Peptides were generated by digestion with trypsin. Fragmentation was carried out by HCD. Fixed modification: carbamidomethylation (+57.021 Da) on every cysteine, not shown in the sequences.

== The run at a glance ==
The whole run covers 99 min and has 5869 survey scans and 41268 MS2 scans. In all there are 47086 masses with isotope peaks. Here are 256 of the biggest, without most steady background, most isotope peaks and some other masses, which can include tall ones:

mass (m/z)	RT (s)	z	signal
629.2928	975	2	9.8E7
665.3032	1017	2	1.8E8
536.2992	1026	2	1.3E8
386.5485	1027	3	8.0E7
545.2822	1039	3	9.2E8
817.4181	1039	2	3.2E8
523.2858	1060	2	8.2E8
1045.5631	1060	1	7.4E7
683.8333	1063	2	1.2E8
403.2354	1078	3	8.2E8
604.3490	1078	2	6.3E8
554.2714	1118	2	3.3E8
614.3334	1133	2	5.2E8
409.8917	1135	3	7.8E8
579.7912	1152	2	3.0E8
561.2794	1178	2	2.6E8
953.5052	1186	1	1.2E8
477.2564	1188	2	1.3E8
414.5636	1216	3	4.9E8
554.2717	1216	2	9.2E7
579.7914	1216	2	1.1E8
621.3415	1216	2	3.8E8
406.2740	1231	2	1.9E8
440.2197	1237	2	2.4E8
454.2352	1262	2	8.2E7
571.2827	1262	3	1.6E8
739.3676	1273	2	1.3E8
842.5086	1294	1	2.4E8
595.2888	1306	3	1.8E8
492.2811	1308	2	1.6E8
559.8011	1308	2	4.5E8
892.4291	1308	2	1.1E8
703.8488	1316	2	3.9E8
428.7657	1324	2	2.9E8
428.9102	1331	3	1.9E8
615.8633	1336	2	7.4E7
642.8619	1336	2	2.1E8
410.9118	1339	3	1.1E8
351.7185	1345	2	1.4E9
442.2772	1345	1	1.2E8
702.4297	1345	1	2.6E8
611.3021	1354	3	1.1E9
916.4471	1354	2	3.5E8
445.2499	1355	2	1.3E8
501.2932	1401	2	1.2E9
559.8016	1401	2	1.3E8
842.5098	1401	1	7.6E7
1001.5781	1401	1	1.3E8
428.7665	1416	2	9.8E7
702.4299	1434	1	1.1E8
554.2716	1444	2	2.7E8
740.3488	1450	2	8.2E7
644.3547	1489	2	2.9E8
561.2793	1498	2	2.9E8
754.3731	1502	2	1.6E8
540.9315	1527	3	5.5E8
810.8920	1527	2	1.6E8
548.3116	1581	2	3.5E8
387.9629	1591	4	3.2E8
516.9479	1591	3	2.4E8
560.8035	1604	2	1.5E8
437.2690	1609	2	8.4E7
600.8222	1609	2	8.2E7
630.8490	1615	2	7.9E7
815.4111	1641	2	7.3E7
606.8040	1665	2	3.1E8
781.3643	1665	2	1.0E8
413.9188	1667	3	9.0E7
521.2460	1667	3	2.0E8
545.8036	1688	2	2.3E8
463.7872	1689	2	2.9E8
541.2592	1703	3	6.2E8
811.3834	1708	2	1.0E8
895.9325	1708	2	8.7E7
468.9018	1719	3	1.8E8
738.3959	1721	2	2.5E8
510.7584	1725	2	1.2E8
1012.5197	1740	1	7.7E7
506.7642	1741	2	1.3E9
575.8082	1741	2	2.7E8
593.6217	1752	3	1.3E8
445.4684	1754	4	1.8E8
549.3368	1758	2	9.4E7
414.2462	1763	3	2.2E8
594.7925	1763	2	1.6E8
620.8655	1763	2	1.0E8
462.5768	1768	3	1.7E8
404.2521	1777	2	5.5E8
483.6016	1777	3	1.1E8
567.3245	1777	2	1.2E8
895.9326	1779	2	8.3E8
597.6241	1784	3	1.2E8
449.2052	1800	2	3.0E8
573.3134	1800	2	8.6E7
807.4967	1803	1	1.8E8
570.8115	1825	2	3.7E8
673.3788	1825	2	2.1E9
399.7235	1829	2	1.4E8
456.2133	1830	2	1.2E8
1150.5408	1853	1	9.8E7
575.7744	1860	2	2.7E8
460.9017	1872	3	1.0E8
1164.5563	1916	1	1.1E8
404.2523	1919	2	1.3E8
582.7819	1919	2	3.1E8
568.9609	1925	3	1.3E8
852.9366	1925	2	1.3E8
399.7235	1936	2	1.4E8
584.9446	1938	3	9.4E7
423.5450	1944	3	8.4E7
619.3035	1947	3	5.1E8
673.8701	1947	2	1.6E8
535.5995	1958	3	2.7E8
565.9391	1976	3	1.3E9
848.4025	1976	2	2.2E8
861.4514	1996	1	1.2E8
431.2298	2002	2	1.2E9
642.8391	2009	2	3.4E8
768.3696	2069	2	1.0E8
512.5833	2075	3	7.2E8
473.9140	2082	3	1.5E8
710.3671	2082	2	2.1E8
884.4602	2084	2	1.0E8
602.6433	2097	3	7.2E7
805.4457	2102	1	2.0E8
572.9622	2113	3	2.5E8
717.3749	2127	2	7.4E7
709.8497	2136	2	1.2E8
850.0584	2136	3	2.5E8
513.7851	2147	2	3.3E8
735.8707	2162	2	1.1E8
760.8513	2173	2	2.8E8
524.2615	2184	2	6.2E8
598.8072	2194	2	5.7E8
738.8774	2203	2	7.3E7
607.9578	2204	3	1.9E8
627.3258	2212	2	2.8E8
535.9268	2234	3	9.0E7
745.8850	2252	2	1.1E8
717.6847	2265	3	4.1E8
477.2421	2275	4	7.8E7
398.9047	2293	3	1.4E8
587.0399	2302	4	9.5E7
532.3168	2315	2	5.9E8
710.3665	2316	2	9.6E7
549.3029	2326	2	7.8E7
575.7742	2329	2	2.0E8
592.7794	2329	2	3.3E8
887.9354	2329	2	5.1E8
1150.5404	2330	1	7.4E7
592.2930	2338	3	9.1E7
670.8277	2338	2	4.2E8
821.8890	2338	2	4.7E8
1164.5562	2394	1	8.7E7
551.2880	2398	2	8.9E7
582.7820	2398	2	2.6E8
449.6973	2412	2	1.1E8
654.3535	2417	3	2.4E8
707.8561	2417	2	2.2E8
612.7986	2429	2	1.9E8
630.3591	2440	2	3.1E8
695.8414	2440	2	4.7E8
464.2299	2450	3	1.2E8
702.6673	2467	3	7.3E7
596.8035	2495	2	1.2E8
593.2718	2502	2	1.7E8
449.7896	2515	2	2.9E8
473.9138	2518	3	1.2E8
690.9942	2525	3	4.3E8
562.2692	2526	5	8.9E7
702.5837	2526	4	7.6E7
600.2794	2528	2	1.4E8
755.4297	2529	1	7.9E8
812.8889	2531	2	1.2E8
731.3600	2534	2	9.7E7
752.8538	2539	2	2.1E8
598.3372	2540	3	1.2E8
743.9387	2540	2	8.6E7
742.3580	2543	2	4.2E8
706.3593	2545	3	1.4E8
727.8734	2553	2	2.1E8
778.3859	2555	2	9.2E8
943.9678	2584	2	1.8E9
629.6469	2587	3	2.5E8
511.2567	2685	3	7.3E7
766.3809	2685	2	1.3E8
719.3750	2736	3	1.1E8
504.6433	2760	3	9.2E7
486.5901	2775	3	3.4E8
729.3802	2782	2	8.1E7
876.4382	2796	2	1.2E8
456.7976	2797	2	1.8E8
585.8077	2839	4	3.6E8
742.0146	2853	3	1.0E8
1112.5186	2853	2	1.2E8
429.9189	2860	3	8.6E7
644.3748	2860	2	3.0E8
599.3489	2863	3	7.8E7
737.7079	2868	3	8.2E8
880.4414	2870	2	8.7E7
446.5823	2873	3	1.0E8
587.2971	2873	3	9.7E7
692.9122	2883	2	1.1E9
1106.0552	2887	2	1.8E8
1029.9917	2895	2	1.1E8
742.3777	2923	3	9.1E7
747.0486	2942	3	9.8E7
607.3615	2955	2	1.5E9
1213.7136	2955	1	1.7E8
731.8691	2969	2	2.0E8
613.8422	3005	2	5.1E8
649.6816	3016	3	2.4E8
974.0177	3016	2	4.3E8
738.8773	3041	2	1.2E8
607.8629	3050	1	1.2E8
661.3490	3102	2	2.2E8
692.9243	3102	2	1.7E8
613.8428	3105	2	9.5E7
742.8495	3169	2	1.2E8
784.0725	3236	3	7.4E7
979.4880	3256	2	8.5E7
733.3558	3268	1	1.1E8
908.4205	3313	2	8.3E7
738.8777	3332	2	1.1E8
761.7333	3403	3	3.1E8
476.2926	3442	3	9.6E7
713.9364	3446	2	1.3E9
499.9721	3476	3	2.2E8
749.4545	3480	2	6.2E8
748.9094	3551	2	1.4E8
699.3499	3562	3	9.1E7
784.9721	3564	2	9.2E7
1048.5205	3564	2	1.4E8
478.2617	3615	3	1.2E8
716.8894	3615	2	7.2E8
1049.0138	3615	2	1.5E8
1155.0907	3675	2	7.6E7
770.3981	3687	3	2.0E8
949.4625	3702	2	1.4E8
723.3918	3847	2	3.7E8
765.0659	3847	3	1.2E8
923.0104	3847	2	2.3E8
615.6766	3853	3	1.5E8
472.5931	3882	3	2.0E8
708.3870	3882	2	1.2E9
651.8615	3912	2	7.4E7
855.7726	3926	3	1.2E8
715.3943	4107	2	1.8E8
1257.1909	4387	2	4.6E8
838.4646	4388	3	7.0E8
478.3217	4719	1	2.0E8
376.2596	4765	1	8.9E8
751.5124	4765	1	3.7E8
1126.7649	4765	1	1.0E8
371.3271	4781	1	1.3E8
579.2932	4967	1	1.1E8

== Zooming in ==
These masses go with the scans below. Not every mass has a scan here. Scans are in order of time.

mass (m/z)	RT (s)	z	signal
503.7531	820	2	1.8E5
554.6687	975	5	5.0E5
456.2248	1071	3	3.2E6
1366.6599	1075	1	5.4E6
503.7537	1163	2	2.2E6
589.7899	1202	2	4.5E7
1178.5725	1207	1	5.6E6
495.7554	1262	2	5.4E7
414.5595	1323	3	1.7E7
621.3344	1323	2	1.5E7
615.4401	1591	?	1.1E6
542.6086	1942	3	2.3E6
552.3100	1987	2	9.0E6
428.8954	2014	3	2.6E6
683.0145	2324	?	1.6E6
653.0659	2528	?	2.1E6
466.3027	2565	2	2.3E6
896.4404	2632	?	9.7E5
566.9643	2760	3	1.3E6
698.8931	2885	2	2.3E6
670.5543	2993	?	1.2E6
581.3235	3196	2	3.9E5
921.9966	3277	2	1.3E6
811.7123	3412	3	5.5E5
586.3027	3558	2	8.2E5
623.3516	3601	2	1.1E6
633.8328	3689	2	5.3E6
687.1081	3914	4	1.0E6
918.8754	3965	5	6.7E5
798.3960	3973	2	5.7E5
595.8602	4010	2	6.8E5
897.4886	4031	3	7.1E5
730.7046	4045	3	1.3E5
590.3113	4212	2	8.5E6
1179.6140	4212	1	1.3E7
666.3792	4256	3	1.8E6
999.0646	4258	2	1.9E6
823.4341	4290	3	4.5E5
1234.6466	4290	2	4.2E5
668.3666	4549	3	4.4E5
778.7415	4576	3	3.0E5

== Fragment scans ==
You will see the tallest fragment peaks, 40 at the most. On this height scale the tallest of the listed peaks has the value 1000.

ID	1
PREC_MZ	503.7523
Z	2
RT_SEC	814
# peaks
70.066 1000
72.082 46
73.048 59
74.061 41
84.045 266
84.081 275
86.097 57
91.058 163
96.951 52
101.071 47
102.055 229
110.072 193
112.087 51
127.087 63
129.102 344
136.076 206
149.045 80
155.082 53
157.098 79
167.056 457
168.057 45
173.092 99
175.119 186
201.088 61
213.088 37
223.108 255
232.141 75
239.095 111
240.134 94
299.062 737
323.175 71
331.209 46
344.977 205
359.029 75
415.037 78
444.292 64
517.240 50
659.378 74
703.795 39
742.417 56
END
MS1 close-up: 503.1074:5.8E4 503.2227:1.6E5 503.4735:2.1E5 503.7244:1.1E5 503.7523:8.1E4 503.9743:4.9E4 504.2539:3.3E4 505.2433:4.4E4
Fragment annotation: 84.045 (imm(E-H2O)) | 102.055 (imm(E)) | 175.119 (y1) | 173.092 (a2) | 232.141 (y2) | 659.378 (y6) | 444.292 (y4) | 201.088 (b2) | 86.097 (imm(L/I)) | 742.417 (y7-CH4SO) | 112.087 (imm(R-NH3)) | 72.082 (imm(V)) | 331.209 (y3) | 74.061 (imm(T))
Likeliest peptide: AEM[Oxidation]NTLVGR
Est. probability: 90%

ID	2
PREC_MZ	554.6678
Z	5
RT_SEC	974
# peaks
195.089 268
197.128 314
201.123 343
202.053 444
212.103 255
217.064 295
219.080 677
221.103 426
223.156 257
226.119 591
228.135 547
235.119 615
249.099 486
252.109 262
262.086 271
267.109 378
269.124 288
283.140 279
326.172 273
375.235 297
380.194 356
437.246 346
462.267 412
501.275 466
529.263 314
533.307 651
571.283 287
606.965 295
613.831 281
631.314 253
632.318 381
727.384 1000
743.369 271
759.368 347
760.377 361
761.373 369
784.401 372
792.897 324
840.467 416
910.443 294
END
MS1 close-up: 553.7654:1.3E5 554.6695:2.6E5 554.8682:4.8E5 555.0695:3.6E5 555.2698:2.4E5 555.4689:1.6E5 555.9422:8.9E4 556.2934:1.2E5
Fragment annotation: nothing assigned
Likeliest peptide: unidentified

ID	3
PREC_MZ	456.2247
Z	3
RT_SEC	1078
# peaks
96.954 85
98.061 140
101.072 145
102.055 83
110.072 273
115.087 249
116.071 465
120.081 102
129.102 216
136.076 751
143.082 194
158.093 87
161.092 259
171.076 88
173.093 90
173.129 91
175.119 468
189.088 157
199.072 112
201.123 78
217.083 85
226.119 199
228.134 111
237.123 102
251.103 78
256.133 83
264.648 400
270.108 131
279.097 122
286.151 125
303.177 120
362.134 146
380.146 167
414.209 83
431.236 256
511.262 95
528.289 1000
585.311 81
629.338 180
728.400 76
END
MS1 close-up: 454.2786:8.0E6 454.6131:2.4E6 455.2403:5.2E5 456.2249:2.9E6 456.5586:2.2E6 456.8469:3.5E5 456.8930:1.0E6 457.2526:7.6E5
Fragment annotation: 528.289 (y4) | 136.076 (imm(Y)) | 175.119 (y1) | 264.648 (y4 2+) | 161.092 (a2) | 431.236 (y3) | 226.119 (int. PQ) | 629.338 (y5) | 380.146 (int. TYD) | 189.088 (b2) | 362.134 (int. TYD-H2O) | 101.072 (imm(Q)) | 286.151 (y2-NH3) | 279.097 (int. YD) | 303.177 (y2) | 199.072 (int. DT-H2O) | 511.262 (y4-NH3) | 173.129 (int. VT-CO) | 173.093 (int. TA) | 171.076 (b2-H2O) | 158.093 (y1-NH3) | 217.083 (int. DT) | 256.133 (y4-NH3 2+) | 414.209 (y3-NH3) | 251.103 (int. YD-CO) | 201.123 (int. VT) | 728.400 (y6)
Likeliest peptide: STYDTAVTPQQR
Est. probability: 99%

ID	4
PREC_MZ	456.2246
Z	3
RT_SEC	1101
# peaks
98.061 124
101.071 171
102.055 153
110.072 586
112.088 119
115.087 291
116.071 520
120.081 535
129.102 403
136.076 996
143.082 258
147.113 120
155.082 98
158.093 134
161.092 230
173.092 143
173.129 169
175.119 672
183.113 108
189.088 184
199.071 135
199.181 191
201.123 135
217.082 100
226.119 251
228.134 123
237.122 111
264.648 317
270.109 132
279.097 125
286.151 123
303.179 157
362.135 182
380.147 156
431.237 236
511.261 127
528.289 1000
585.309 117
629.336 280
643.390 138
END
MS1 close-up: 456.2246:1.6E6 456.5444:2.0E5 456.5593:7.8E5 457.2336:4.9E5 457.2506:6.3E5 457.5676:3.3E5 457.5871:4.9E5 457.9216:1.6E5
The same precursor as scan 3 and at about the same time. Recurring here: that scan's b2, y1, y2, y3, y4, y4 2+ and y5.
Fragment annotation: 528.289 (y4) | 136.076 (imm(Y)) | 175.119 (y1) | 264.648 (y4 2+) | 629.336 (y5) | 226.119 (int. PQ) | 431.237 (y3) | 161.092 (a2) | 189.088 (b2) | 362.135 (int. TYD-H2O) | 101.071 (imm(Q)) | 173.129 (int. VT-CO) | 303.179 (y2) | 380.147 (int. TYD) | 173.092 (int. TA) | 201.123 (int. VT) | 199.071 (int. DT-H2O) | 158.093 (y1-NH3) | 511.261 (y4-NH3) | 279.097 (int. YD) | 286.151 (y2-NH3) | 112.088 (imm(R-NH3)) | 183.113 (int. VT-H2O) | 217.082 (int. DT) | 155.082 (int. TA-H2O)
Likeliest peptide: STYDTAVTPQQR
Est. probability: 99%

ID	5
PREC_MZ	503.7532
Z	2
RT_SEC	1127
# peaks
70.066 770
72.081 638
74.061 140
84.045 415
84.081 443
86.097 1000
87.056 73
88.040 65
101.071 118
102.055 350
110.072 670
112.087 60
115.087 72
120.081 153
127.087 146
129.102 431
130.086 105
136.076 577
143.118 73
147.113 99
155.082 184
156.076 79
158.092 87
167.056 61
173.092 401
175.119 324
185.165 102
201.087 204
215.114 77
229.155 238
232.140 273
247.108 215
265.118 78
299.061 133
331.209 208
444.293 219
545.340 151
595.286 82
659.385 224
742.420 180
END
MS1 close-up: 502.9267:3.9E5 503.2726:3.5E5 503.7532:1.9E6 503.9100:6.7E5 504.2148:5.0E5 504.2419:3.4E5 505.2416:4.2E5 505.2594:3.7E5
The same precursor as scan 1, but 5 min later. Recurring here: scan 1's b2, y1, y2, y3, y4 and y6.
Fragment annotation: 86.097 (imm(L/I)) | 72.081 (imm(V)) | 84.045 (imm(E-H2O)) | 173.092 (a2) | 102.055 (imm(E)) | 175.119 (y1) | 232.140 (y2) | 659.385 (y6) | 444.293 (y4) | 331.209 (y3) | 201.087 (b2) | 742.420 (y7-CH4SO) | 545.340 (y5) | 74.061 (imm(T)) | 158.092 (y1-NH3) | 215.114 (y2-NH3) | 87.056 (imm(N)) | 112.087 (imm(R-NH3))
Likeliest peptide: AEM[Oxidation]NTLVGR
Est. probability: 99%

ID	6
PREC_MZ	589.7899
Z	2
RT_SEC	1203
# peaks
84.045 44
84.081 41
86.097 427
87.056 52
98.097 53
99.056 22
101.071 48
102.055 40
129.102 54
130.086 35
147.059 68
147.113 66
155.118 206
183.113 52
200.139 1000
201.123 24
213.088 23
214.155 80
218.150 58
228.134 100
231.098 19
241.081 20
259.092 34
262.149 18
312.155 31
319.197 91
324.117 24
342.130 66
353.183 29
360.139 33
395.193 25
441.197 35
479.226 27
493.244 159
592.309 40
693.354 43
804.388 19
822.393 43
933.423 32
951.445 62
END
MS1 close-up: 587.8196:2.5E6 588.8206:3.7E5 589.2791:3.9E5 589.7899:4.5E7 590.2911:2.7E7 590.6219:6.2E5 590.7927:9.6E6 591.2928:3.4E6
Fragment annotation: 86.097 (imm(L/I)) | 493.244 (y4) | 214.155 (a2) | 147.113 (y1) | 129.102 (y1-H2O) | 101.071 (a1) | 84.045 (imm(E-H2O)) | 822.393 (y7) | 693.354 (y6) | 84.081 (imm(K-NH3)) | 592.309 (y5) | 102.055 (imm(E)) | 130.086 (y1-NH3) | 804.388 (y7-H2O)
Likeliest peptide: QLDETVVSCK
Est. probability: 99%

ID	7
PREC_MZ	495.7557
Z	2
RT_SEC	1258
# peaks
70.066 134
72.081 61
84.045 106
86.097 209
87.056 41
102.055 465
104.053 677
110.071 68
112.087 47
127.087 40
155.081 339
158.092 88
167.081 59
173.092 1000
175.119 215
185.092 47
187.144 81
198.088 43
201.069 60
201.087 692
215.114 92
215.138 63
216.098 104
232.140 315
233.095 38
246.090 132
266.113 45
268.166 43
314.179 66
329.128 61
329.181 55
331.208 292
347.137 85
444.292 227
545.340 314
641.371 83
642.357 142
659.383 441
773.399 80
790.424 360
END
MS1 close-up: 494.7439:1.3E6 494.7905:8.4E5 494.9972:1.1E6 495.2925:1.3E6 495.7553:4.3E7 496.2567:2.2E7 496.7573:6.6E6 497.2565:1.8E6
Against scan 1, the neutral mass is about 15.99 Da lighter. The peaks in common include scan 1's b2, y1, y2, y3, y4 and y6.
Fragment annotation: 173.092 (a2) | 201.087 (b2) | 104.053 (imm(M)) | 102.055 (imm(E)) | 659.383 (y6) | 790.424 (y7) | 232.140 (y2) | 545.340 (y5) | 331.208 (y3) | 444.292 (y4) | 175.119 (y1) | 86.097 (imm(L/I)) | 642.357 (y6-NH3) | 246.090 (int. MN) | 84.045 (imm(E-H2O)) | 216.098 (int. NT) | 215.114 (y2-NH3) | 158.092 (y1-NH3) | 347.137 (int. MNT) | 641.371 (y6-H2O) | 187.144 (int. TL-CO) | 773.399 (y7-NH3) | 314.179 (y3-NH3) | 215.138 (int. TL) | 72.081 (imm(V)) | 329.128 (int. MNT-H2O) | 329.181 (int. NTL) | 112.087 (imm(R-NH3)) | 198.088 (int. NT-H2O) | 87.056 (imm(N))
Likeliest peptide: AEMNTLVGR
Est. probability: 99%

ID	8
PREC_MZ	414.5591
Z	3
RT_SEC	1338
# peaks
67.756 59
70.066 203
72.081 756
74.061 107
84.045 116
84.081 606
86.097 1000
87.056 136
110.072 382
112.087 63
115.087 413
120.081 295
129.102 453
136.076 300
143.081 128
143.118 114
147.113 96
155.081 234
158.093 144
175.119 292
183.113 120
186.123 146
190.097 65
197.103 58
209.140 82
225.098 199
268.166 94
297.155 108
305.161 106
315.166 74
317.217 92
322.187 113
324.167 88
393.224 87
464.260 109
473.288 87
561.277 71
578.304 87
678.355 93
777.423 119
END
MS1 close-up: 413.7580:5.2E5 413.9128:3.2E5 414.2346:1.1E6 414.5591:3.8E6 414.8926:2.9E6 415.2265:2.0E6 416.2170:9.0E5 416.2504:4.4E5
Fragment annotation: 86.097 (imm(L/I)) | 84.081 (imm(K-NH3)) | 136.076 (imm(Y)) | 120.081 (imm(F)) | 175.119 (y1) | 158.093 (y1-NH3) | 87.056 (imm(N)) | 322.187 (y2) | 464.260 (y4) | 74.061 (a1) | 305.161 (y2-NH3) | 578.304 (y5) | 393.224 (y3) | 561.277 (y5-NH3) | 112.087 (imm(R-NH3))
Likeliest peptide: TKTGYINAAFR
Est. probability: 99%

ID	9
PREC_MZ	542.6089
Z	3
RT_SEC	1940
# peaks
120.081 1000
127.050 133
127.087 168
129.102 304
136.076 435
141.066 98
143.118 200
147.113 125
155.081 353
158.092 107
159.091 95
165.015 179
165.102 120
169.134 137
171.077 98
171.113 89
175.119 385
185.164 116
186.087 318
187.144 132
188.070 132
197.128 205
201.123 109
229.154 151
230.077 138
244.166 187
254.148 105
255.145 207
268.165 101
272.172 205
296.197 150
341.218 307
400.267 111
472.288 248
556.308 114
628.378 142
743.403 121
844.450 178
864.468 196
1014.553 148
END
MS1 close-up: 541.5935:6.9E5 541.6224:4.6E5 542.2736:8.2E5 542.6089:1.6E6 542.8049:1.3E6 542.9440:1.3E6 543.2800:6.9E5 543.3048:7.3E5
Fragment annotation: 175.119 (y1) | 255.145 (y2-NH3) | 272.172 (y2) | 844.450 (y7) | 1014.553 (y9) | 628.378 (y5) | 743.403 (y6) | 556.308 (y10 2+) | 400.267 (y3) | 158.092 (y1-NH3) | 268.165 (int. LPG)
Likeliest peptide: GDNDLPGLTDVEKPR
Est. probability: 99%

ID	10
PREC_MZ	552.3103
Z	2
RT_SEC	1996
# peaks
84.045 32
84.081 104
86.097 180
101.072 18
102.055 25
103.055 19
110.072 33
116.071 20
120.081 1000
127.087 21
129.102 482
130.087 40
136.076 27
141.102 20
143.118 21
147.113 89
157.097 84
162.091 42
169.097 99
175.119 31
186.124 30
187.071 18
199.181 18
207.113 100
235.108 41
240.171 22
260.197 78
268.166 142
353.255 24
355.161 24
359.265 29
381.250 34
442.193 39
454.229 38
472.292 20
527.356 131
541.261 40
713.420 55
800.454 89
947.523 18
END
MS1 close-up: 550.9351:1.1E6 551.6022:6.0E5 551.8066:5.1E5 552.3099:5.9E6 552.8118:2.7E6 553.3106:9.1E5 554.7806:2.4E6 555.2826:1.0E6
Fragment annotation: 120.081 (imm(F)) | 129.102 (a2) | 86.097 (imm(L/I)) | 268.166 (int. PAV) | 527.356 (y5) | 84.081 (imm(K-NH3)) | 207.113 (int. FS-CO) | 169.097 (int. PA) | 800.454 (y8) | 147.113 (y1) | 157.097 (b2) | 260.197 (y2) | 713.420 (y7) | 235.108 (int. FS) | 130.087 (y1-NH3) | 381.250 (int. PAVI) | 84.045 (imm(E-H2O)) | 359.265 (y3) | 102.055 (imm(E)) | 355.161 (int. GEPA) | 141.102 (int. PA-CO) | 187.071 (int. GE) | 947.523 (y9)
Likeliest peptide: GVFSGEPAVIK
Est. probability: 99%

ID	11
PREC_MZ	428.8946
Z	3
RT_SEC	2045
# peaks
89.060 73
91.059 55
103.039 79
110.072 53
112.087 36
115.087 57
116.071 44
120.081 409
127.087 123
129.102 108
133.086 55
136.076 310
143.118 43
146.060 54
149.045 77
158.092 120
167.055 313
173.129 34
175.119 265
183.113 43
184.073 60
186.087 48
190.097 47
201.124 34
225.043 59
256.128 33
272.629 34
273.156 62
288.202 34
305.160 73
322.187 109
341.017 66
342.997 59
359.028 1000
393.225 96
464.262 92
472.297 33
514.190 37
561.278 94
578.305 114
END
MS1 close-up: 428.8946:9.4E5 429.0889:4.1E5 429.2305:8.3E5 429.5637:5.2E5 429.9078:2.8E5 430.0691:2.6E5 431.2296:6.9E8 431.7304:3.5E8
Relative to scan 8, the neutral mass is about 43.01 Da heavier. Shared peaks include that scan's y1, y2, y3, y4 and y5.
Fragment annotation: 120.081 (imm(F)) | 136.076 (imm(Y)) | 175.119 (y1) | 158.092 (y1-NH3) | 578.305 (y5) | 322.187 (y2) | 393.225 (y3) | 561.278 (y5-NH3) | 464.262 (y4) | 305.160 (y2-NH3) | 273.156 (b2) | 112.087 (imm(R-NH3)) | 256.128 (b2-NH3)
Likeliest peptide: TK[Carbamyl]TGYINAAFR
Est. probability: 80%
Runners-up: [Carbamyl]-TKTGYINAAFR (10%)
The fragments leave the site open.

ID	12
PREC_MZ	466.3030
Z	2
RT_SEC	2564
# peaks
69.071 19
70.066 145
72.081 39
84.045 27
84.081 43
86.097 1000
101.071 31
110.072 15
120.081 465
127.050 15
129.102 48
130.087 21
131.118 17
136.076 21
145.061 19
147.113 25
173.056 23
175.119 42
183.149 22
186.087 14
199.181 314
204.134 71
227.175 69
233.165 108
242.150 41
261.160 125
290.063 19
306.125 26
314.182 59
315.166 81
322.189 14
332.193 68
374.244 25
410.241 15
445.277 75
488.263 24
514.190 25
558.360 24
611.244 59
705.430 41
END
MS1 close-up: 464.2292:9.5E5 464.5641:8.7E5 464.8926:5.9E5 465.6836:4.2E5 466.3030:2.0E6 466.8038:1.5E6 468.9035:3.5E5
Fragment annotation: 86.097 (imm(L/I)) | 120.081 (imm(F)) | 199.181 (a2) | 261.160 (int. IF) | 233.165 (int. IF-CO) | 315.166 (y3-NH3) | 445.277 (y4) | 204.134 (y2) | 227.175 (b2) | 332.193 (y3) | 314.182 (y3-H2O) | 129.102 (y1-H2O) | 84.081 (imm(K-NH3)) | 705.430 (y6) | 242.150 (int. IQ) | 101.071 (imm(Q)) | 84.045 (imm(Q-NH3)) | 147.113 (y1) | 374.244 (b3) | 558.360 (y5) | 130.087 (y1-NH3) | 186.087 (int. QG)
Likeliest peptide: LIFIIQGK
Est. probability: 99%

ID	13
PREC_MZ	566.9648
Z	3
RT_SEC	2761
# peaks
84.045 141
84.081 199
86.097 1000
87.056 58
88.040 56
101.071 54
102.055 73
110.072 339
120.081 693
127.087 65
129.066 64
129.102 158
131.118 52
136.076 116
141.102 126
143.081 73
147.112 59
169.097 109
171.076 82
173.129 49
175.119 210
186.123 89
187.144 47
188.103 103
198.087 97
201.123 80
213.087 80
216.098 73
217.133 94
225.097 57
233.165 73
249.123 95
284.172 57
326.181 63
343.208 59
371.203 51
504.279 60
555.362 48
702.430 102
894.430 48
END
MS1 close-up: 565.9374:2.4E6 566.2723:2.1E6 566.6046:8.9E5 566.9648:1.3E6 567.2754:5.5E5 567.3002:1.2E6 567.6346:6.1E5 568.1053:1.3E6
Fragment annotation: 86.097 (imm(L/I)) | 120.081 (imm(F)) | 110.072 (imm(H)) | 175.119 (y1) | 84.045 (imm(E-H2O)) | 201.123 (int. LS) | 102.055 (imm(E)) | 504.279 (y4) | 88.040 (imm(D)) | 101.071 (imm(Q)) | 173.129 (int. LS-CO) | 894.430 (y7)
Likeliest peptide: IQEAHLIFQDLSER
Est. probability: 60%
Runners-up: something unlisted (40%)

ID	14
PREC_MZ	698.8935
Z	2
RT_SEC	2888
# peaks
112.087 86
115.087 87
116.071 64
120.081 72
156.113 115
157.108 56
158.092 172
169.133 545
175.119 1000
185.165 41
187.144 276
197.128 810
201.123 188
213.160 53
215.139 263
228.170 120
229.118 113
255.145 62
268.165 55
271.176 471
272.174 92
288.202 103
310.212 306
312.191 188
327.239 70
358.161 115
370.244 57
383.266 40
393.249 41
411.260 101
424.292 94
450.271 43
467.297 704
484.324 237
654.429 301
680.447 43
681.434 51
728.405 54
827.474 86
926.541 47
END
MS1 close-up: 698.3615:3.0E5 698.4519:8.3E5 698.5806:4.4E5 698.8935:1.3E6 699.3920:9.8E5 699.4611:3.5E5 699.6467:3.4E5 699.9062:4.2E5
Fragment annotation: 175.119 (y1) | 201.123 (a2) | 158.092 (y1-NH3) | 358.161 (b3) | 229.118 (b2) | 272.174 (y2) | 827.474 (y8) | 112.087 (imm(R-NH3)) | 255.145 (y2-NH3) | 157.108 (y1-H2O) | 728.405 (y7) | 926.541 (y9)
Likeliest peptide: DIELVVTQAGVPR
Est. probability: 99%

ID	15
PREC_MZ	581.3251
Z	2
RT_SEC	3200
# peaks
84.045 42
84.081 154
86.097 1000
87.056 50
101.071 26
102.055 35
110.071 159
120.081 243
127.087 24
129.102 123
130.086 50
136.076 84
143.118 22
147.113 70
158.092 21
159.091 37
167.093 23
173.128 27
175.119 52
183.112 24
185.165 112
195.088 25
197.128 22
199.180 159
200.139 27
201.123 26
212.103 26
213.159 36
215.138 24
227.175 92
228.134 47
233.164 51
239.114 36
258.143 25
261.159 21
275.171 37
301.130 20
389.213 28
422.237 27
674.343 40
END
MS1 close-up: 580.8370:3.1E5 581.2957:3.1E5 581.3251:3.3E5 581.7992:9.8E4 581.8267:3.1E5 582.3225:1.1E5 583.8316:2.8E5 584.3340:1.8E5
Fragment annotation: 86.097 (imm(L/I)) | 120.081 (imm(F)) | 84.081 (imm(K-NH3)) | 129.102 (y1-H2O) | 185.165 (a2) | 147.113 (y1) | 87.056 (imm(N)) | 130.086 (y1-NH3) | 228.134 (int. LN) | 84.045 (imm(Q-NH3)) | 159.091 (imm(W)) | 275.171 (y2) | 213.159 (b2) | 422.237 (y3) | 200.139 (int. LN-CO) | 101.071 (imm(Q)) | 258.143 (y2-NH3) | 301.130 (int. NW)
Likeliest peptide: VLNINWFQK
Est. probability: 95%

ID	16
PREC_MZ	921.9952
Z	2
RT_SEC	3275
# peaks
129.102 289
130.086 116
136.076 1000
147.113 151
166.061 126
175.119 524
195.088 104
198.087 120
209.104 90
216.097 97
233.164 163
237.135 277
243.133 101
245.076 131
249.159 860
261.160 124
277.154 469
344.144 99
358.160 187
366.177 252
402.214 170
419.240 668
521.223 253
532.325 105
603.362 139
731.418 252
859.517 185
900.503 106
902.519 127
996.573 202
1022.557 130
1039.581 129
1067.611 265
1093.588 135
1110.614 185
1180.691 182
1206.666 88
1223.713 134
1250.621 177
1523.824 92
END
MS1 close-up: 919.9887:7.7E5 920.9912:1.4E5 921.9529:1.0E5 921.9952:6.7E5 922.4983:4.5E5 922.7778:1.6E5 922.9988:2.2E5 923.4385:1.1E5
Fragment annotation: 136.076 (imm(Y)) | 249.159 (a2) | 419.240 (y3) | 175.119 (y1) | 277.154 (b2) | 521.223 (b4) | 731.418 (y6) | 358.160 (int. LED) | 1110.614 (y9) | 402.214 (y3-NH3) | 603.362 (y5) | 1093.588 (y9-NH3) | 1223.713 (y10) | 245.076 (int. ED) | 1022.557 (y8-NH3) | 1039.581 (y8) | 902.519 (y7) | 532.325 (y4) | 243.133 (int. LE) | 344.144 (int. EDV) | 209.104 (int. AH) | 1206.666 (y10-NH3)
Likeliest peptide: YLEDVLAHK[Carbamyl]QAIPFR
Est. probability: 75%
Runners-up: YLEDVIAHK[Carbamyl]QAIPFR (10%)
The I/L forms fit the peaks equally well.

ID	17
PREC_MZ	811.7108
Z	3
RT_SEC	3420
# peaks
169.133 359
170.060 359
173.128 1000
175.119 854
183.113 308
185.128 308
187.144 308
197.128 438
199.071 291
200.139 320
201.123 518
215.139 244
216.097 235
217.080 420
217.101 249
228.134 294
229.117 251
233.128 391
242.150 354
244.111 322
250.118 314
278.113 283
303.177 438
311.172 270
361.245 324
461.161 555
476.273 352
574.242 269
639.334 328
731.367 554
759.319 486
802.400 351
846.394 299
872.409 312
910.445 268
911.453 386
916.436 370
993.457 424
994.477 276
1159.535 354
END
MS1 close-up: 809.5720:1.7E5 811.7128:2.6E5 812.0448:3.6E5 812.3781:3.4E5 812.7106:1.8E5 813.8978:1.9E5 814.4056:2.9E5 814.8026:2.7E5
Fragment annotation: 461.161 (b3) | 759.319 (b6) | 916.436 (y7) | 1159.535 (y9) | 476.273 (y4) | 802.400 (y6) | 639.334 (y5) | 361.245 (y3) | 872.409 (b7) | 574.242 (b4)
Likeliest peptide: YCHLGQLSSEVGWNYYDTIK
Est. probability: 99%

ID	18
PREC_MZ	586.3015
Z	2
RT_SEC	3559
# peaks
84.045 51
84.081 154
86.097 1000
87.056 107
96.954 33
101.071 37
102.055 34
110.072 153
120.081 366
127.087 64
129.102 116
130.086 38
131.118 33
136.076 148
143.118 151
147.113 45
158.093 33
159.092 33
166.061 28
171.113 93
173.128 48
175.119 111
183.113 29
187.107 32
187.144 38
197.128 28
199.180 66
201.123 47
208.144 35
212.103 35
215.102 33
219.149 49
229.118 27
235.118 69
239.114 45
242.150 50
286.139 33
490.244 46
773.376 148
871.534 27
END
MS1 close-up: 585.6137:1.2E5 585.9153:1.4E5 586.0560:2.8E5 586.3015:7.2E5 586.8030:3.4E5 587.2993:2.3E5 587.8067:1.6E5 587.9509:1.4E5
Fragment annotation: 86.097 (imm(L/I)) | 143.118 (a2) | 773.376 (y6) | 175.119 (y1) | 171.113 (b2) | 201.123 (int. LD-CO) | 490.244 (y4) | 158.093 (y1-NH3) | 159.092 (imm(W)) | 229.118 (int. LD)
Likeliest peptide: GLLDPWSPMR
Est. probability: 25%
Runners-up: GILDPWSPMR (25%); something unlisted (50%)
The I/L forms fit the peaks equally well.

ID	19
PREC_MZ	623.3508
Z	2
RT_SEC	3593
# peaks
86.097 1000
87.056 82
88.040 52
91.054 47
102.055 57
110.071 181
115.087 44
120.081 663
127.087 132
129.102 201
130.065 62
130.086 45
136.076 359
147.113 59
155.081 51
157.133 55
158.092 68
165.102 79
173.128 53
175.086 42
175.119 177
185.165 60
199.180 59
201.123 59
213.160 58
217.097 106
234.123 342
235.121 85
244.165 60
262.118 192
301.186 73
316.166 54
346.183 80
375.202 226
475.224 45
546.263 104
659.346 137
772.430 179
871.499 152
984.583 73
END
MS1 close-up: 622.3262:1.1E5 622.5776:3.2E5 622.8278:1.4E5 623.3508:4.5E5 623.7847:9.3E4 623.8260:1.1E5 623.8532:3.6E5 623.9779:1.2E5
Fragment annotation: 86.097 (imm(L/I)) | 120.081 (imm(F)) | 234.123 (a2) | 375.202 (b3) | 262.118 (b2) | 772.430 (y7) | 175.119 (y1) | 871.499 (y8) | 659.346 (y6) | 546.263 (y5) | 87.056 (a1) | 346.183 (y3) | 984.583 (y9) | 158.092 (y1-NH3) | 185.165 (int. LV-CO) | 213.160 (int. LV) | 102.055 (imm(E)) | 475.224 (y4)
Likeliest peptide: NFLVLLAENGR
Est. probability: 99%

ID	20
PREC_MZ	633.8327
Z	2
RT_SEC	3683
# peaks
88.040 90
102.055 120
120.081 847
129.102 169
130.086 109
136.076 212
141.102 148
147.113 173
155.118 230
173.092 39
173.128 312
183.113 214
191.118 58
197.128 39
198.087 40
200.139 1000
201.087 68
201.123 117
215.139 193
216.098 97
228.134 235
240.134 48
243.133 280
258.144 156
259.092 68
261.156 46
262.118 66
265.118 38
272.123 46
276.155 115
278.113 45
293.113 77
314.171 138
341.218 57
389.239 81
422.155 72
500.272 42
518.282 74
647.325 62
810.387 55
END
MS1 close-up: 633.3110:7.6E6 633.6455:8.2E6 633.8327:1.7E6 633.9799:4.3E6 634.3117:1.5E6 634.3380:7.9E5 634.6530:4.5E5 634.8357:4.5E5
Fragment annotation: 120.081 (imm(F)) | 173.128 (a2) | 183.113 (b2-H2O) | 147.113 (y1) | 129.102 (y1-H2O) | 102.055 (imm(E)) | 201.123 (b2) | 130.086 (y1-NH3) | 88.040 (imm(D)) | 261.156 (y2)
Likeliest peptide: SLLDELSTFNK
Est. probability: 90%
Apparently also in the isolation window: NILEAAFNTNYEEIEK (3+), giving 228.134 (b2) | 276.155 (y2) | 341.218 (b3) | 389.239 (y3) | 518.282 (y4) | 647.325 (y5) | 810.387 (y6)

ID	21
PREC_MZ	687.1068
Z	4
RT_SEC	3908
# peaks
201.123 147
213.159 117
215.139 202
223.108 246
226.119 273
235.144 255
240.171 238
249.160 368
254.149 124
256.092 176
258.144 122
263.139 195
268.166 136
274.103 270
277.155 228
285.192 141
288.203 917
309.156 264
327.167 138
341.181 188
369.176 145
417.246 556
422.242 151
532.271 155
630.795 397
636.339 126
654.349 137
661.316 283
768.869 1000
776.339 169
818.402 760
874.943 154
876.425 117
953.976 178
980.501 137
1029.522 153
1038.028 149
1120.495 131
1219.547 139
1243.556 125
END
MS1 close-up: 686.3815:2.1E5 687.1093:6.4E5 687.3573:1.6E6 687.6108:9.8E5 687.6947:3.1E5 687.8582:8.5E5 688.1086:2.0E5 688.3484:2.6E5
Fragment annotation: nothing assigned
Likeliest peptide: no peptide assigned

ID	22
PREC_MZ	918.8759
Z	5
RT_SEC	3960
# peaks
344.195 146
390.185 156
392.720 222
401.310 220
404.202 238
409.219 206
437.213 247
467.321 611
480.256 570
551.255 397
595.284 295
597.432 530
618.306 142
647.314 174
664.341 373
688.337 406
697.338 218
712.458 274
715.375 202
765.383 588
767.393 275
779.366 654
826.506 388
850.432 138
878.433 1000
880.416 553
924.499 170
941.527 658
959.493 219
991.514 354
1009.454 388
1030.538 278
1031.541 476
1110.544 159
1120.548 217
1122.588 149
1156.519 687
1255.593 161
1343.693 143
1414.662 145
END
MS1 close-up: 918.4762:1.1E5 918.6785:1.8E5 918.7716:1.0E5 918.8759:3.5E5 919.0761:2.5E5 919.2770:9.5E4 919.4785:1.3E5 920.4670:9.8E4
Fragment annotation: nothing assigned
Likeliest peptide: unidentified

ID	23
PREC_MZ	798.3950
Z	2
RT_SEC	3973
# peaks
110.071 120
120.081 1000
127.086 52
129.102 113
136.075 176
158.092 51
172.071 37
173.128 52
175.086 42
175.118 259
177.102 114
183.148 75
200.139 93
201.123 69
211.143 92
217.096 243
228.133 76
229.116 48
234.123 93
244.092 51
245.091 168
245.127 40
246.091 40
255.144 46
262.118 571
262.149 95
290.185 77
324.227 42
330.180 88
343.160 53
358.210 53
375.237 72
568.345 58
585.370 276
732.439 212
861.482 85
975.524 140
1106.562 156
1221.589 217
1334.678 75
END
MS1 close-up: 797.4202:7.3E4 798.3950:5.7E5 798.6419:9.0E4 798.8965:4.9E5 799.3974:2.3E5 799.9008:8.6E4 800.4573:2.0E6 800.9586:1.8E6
Fragment annotation: 120.081 (imm(F)) | 262.118 (b2) | 585.370 (y5) | 175.118 (y1) | 1221.589 (y10) | 732.439 (y6) | 245.091 (b2-NH3) | 1106.562 (y9) | 975.524 (y8) | 262.149 (y2) | 234.123 (a2) | 200.139 (int. NI-CO) | 211.143 (int. PI) | 861.482 (y7) | 228.133 (int. NI) | 183.148 (int. PI-CO) | 1334.678 (y11) | 375.237 (y3) | 201.123 (int. LS) | 568.345 (y5-NH3) | 358.210 (y3-NH3) | 343.160 (int. NID) | 173.128 (int. LS-CO) | 244.092 (int. NE) | 158.092 (y1-NH3) | 229.116 (int. ID) | 324.227 (int. PIL) | 246.091 (int. MN) | 245.127 (y2-NH3)
Likeliest peptide: FNIDMNEFPILSR
Est. probability: 99%

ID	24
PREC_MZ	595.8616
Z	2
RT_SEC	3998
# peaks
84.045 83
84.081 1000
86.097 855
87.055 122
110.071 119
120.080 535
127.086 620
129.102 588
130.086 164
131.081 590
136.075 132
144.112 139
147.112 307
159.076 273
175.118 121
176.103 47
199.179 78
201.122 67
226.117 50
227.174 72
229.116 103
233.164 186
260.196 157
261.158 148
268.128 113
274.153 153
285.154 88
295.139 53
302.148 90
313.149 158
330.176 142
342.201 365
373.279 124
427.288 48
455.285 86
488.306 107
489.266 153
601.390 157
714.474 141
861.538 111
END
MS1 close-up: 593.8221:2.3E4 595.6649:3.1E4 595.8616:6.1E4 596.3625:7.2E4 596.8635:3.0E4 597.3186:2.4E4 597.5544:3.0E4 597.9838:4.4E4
Fragment annotation: 84.081 (imm(K-NH3)) | 86.097 (imm(L/I)) | 131.081 (a2) | 129.102 (y1-H2O) | 120.080 (imm(F)) | 342.201 (int. ILD) | 147.112 (y1) | 159.076 (b2) | 233.164 (int. FI-CO) | 130.086 (y1-NH3) | 313.149 (b3-NH3) | 260.196 (y2) | 601.390 (y5) | 489.266 (int. FILD) | 261.158 (int. FI) | 330.176 (b3) | 714.474 (y6) | 373.279 (y3) | 861.538 (y7) | 488.306 (y4) | 229.116 (int. LD) | 455.285 (int. ILDL) | 199.179 (int. IL-CO) | 227.174 (int. IL) | 201.122 (int. LD-CO)
Likeliest peptide: SAK[Carbamyl]FILDLLK
Est. probability: 90%

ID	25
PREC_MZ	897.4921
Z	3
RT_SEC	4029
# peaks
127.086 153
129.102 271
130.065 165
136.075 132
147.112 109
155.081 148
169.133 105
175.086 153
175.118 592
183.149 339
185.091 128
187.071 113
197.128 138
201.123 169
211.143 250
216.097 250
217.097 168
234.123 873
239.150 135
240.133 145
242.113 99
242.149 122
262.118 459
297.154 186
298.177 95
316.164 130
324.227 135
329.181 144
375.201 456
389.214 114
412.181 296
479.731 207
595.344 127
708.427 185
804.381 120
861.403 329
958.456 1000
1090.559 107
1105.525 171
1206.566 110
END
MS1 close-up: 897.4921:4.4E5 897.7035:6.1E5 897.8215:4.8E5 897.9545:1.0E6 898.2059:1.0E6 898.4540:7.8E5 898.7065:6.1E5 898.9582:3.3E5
Fragment annotation: 129.102 (y1-H2O) | 708.427 (b7) | 185.091 (b2) | 595.344 (b6) | 147.112 (y1) | 1090.559 (y10)
Likeliest peptide: SPSPLLLPAQDAVTPLSETEAVDLVK
Est. probability: 60%
Runners-up: something unlisted (40%)

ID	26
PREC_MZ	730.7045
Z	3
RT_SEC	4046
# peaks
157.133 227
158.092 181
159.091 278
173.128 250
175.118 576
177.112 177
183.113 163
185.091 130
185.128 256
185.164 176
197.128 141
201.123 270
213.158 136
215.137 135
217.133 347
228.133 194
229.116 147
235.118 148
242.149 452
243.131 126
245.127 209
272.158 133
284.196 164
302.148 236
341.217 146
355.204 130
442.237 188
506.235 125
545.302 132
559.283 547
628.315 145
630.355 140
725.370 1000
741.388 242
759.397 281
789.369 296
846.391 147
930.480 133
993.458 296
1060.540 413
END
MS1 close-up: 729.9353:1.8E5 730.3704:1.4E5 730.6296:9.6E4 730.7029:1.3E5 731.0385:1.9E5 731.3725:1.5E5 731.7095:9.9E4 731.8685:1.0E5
Fragment annotation: 725.370 (y6-CH4SO) | 175.118 (y1) | 559.283 (b5) | 1060.540 (b10) | 789.369 (y6) | 759.397 (b7) | 159.091 (imm(W)) | 741.388 (b7-H2O) | 302.148 (int. PFG) | 442.237 (y4-CH4SO) | 158.092 (y1-NH3) | 284.196 (int. GLL) | 628.315 (y5-CH4SO) | 506.235 (y4)
Likeliest peptide: RSSIDISPFGLLDPWSPM[Oxidation]R
Est. probability: 90%

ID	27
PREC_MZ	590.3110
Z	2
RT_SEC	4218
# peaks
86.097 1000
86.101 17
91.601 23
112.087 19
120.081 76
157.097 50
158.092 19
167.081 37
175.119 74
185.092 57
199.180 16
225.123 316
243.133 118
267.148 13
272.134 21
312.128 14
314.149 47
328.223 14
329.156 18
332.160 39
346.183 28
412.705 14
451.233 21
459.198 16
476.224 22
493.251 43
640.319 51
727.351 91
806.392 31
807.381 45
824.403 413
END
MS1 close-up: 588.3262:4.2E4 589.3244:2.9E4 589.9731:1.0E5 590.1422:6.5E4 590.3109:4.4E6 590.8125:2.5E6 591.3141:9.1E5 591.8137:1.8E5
Fragment annotation: 86.097 (imm(L/I)) | 824.403 (y7) | 225.123 (b2-H2O) | 243.133 (b2) | 727.351 (y6) | 120.081 (imm(F)) | 175.119 (y1) | 185.092 (int. PS) | 640.319 (y5) | 157.097 (int. PS-CO) | 314.149 (int. PSF-H2O) | 807.381 (y7-NH3) | 493.251 (y4) | 332.160 (int. PSF) | 167.081 (int. PS-H2O) | 806.392 (y7-H2O) | 346.183 (y3) | 476.224 (y4-NH3) | 272.134 (y2-NH3) | 158.092 (y1-NH3) | 112.087 (imm(R-NH3)) | 329.156 (y3-NH3) | 412.705 (y7 2+) | 328.223 (a3)
Likeliest peptide: [Acetyl]-SLIPSFFGNR
Est. probability: 99%

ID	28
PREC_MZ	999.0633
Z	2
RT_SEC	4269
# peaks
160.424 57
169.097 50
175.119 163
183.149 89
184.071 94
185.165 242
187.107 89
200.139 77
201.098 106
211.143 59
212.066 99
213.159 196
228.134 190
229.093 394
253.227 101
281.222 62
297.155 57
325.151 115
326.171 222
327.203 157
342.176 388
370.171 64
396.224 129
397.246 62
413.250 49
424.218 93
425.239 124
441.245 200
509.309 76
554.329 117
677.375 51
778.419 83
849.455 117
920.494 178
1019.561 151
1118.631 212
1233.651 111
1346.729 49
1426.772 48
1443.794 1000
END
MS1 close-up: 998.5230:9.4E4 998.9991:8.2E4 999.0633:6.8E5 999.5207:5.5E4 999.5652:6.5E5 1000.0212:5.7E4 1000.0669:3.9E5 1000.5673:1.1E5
Fragment annotation: 1443.794 (y13) | 229.093 (int. NN) | 342.176 (int. INN) | 185.165 (a2) | 326.171 (int. PLD) | 1118.631 (y10) | 441.245 (b4) | 213.159 (b2) | 228.134 (int. IN) | 920.494 (y8) | 175.119 (y1) | 327.203 (b3) | 1019.561 (y9) | 425.239 (int. PLDV) | 554.329 (b5) | 849.455 (y7) | 1233.651 (y11) | 201.098 (int. NN-CO) | 424.218 (b4-NH3) | 183.149 (int. LP-CO) | 778.419 (y6) | 200.139 (int. IN-CO) | 211.143 (int. LP) | 677.375 (y5) | 413.250 (a4) | 1346.729 (y12) | 1426.772 (y13-NH3)
Likeliest peptide: VINNLPLDVVAATFNLQR
Est. probability: 99%

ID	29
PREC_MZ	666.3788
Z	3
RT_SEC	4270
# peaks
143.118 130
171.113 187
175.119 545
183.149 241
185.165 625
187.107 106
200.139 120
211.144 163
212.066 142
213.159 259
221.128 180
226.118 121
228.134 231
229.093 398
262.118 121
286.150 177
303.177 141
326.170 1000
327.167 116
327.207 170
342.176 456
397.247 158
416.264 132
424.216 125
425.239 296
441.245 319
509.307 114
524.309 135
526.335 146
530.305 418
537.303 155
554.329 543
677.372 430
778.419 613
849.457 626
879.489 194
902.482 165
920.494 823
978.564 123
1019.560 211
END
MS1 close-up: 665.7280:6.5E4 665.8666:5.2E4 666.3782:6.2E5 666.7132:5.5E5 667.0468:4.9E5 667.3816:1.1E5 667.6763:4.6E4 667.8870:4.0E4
The same neutral mass as scan 28, at another charge and at about the same time. Recurring here: that scan's b4, b5, y1, y5, y6, y7, y8 and y9.
Fragment annotation: 326.170 (int. PLD) | 920.494 (y8) | 849.457 (y7) | 185.165 (a2) | 778.419 (y6) | 175.119 (y1) | 554.329 (b5) | 342.176 (int. INN) | 677.372 (y5) | 530.305 (y4) | 229.093 (int. NN) | 441.245 (b4) | 425.239 (int. PLDV) | 213.159 (b2) | 183.149 (int. LP-CO) | 228.134 (int. IN) | 1019.560 (y9) | 879.489 (b8) | 171.113 (int. VA) | 286.150 (y2-NH3) | 902.482 (y8-H2O) | 211.144 (int. LP) | 537.303 (b5-NH3) | 526.335 (a5) | 303.177 (y2) | 524.309 (int. PLDVV) | 416.264 (y3) | 143.118 (int. VA-CO) | 424.216 (b4-NH3) | 978.564 (b9) | 262.118 (int. FN) | 200.139 (int. IN-CO)
Likeliest peptide: VINNLPLDVVAATFNLQR
Est. probability: 99%

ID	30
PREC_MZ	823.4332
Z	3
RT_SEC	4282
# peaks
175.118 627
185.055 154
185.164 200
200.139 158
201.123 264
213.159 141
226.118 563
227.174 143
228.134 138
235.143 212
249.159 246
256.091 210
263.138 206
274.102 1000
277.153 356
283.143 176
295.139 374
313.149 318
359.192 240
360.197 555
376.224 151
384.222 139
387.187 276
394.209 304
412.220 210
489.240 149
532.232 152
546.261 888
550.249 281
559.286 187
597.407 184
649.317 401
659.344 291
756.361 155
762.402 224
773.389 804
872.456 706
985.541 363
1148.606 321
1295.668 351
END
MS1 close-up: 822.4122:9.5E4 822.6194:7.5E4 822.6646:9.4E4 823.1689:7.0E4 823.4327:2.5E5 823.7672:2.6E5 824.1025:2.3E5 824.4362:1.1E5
Fragment annotation: 274.102 (b3) | 546.261 (y5) | 773.389 (y7) | 872.456 (y8) | 175.118 (y1) | 226.118 (int. PAG) | 360.197 (y3) | 649.317 (b6) | 985.541 (y9) | 277.153 (int. IY) | 1295.668 (y11) | 1148.606 (y10) | 313.149 (int. PAGS) | 659.344 (y6) | 550.249 (b5) | 387.187 (b4) | 249.159 (int. IY-CO) | 359.192 (a4) | 762.402 (b7) | 235.143 (int. YV-CO) | 256.091 (b3-H2O) | 412.220 (int. PAGSV) | 263.138 (int. YV) | 185.164 (int. VI-CO) | 559.286 (int. PAGSVF) | 200.139 (int. NI-CO) | 756.361 (y7-NH3) | 376.224 (int. IYV) | 489.240 (y4) | 213.159 (int. VI) | 384.222 (int. VNIG) | 228.134 (int. NI)
Likeliest peptide: TGDIYVIPAGSVFYLVNIGEGQR
Est. probability: 99%

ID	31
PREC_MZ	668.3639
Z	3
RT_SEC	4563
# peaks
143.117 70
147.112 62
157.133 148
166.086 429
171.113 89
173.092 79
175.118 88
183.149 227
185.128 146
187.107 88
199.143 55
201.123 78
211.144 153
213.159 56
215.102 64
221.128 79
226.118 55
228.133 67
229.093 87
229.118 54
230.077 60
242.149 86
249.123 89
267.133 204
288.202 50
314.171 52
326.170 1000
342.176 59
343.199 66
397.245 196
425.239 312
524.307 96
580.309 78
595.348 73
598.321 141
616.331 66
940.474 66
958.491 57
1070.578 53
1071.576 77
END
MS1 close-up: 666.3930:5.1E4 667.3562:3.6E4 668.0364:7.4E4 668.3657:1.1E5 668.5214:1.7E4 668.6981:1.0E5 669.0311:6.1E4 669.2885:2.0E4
Fragment annotation: 326.170 (int. DLP) | 166.086 (y1) | 425.239 (int. PLDV) | 267.133 (y2) | 157.133 (a2) | 185.128 (b2) | 598.321 (b7-H2O) | 524.307 (int. PLDVV) | 249.123 (y2-H2O) | 242.149 (b3) | 1071.576 (b11) | 595.348 (int. PLDVVA) | 616.331 (b7) | 940.474 (b10-H2O) | 343.199 (b4) | 958.491 (b10) | 314.171 (int. DVV)
Likeliest peptide: LAGTSSVINDLPLDVVAATF
Est. probability: 90%

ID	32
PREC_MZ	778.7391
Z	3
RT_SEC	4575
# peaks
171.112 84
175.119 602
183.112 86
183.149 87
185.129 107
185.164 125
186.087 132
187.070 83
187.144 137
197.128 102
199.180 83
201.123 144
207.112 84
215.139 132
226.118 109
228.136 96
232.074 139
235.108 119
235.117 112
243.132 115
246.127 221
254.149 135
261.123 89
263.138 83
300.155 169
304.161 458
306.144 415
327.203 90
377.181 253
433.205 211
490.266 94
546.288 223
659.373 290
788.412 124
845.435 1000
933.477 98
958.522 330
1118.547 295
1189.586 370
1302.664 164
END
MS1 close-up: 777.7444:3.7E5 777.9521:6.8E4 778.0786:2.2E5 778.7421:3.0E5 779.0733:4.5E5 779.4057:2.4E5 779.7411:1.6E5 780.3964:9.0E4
Fragment annotation: 845.435 (y7) | 175.119 (y1) | 304.161 (y2) | 306.144 (b3) | 1189.586 (y10) | 958.522 (y8) | 1118.547 (y9) | 659.373 (y5) | 377.181 (b4) | 546.288 (y4) | 433.205 (y3) | 300.155 (int. EGL) | 1302.664 (y11) | 201.123 (int. LS) | 232.074 (int. AC) | 215.139 (int. EL-CO) | 788.412 (y6) | 235.108 (int. AY) | 243.132 (int. EL) | 185.129 (int. AL) | 228.136 (int. GLG) | 490.266 (b5) | 327.203 (int. GLGV) | 183.112 (int. LS-H2O) | 207.112 (int. AY-CO) | 171.112 (int. GL) | 187.070 (int. EG)
Likeliest peptide: AAYALSEGLGVIACIGELLEER
Est. probability: 99%

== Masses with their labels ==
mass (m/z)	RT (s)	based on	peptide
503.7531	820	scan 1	AEM[Oxidation]NTLVGR
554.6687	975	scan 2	unknown
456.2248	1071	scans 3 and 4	STYDTAVTPQQR
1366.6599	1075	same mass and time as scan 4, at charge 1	STYDTAVTPQQR
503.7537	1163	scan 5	AEM[Oxidation]NTLVGR
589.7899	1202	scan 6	QLDETVVSCK
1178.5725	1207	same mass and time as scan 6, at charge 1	QLDETVVSCK
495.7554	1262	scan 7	AEMNTLVGR
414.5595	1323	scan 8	TKTGYINAAFR
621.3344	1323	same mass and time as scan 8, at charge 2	TKTGYINAAFR
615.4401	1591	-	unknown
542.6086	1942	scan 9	GDNDLPGLTDVEKPR
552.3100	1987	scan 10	GVFSGEPAVIK
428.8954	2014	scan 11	TK[Carbamyl]TGYINAAFR (site uncertain)
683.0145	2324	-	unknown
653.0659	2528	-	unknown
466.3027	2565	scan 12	LIFIIQGK
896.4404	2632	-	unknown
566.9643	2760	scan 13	IQEAHLIFQDLSER (uncertain)
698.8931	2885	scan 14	DIELVVTQAGVPR
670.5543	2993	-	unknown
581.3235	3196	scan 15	VLNINWFQK
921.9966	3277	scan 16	YLEDVLAHK[Carbamyl]QAIPFR (I or L uncertain)
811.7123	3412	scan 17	YCHLGQLSSEVGWNYYDTIK
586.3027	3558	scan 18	GLLDPWSPMR (only a guess)
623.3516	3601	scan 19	NFLVLLAENGR
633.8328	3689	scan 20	SLLDELSTFNK
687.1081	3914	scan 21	unknown
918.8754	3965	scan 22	unknown
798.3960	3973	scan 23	FNIDMNEFPILSR
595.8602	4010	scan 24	SAK[Carbamyl]FILDLLK
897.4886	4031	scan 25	SPSPLLLPAQDAVTPLSETEAVDLVK (uncertain)
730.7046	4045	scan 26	RSSIDISPFGLLDPWSPM[Oxidation]R
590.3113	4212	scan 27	[Acetyl]-SLIPSFFGNR
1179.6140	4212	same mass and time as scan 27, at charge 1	[Acetyl]-SLIPSFFGNR
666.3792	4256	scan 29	VINNLPLDVVAATFNLQR
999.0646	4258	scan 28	VINNLPLDVVAATFNLQR
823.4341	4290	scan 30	TGDIYVIPAGSVFYLVNIGEGQR
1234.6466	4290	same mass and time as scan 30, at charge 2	TGDIYVIPAGSVFYLVNIGEGQR
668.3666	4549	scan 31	LAGTSSVINDLPLDVVAATF
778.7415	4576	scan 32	AAYALSEGLGVIACIGELLEER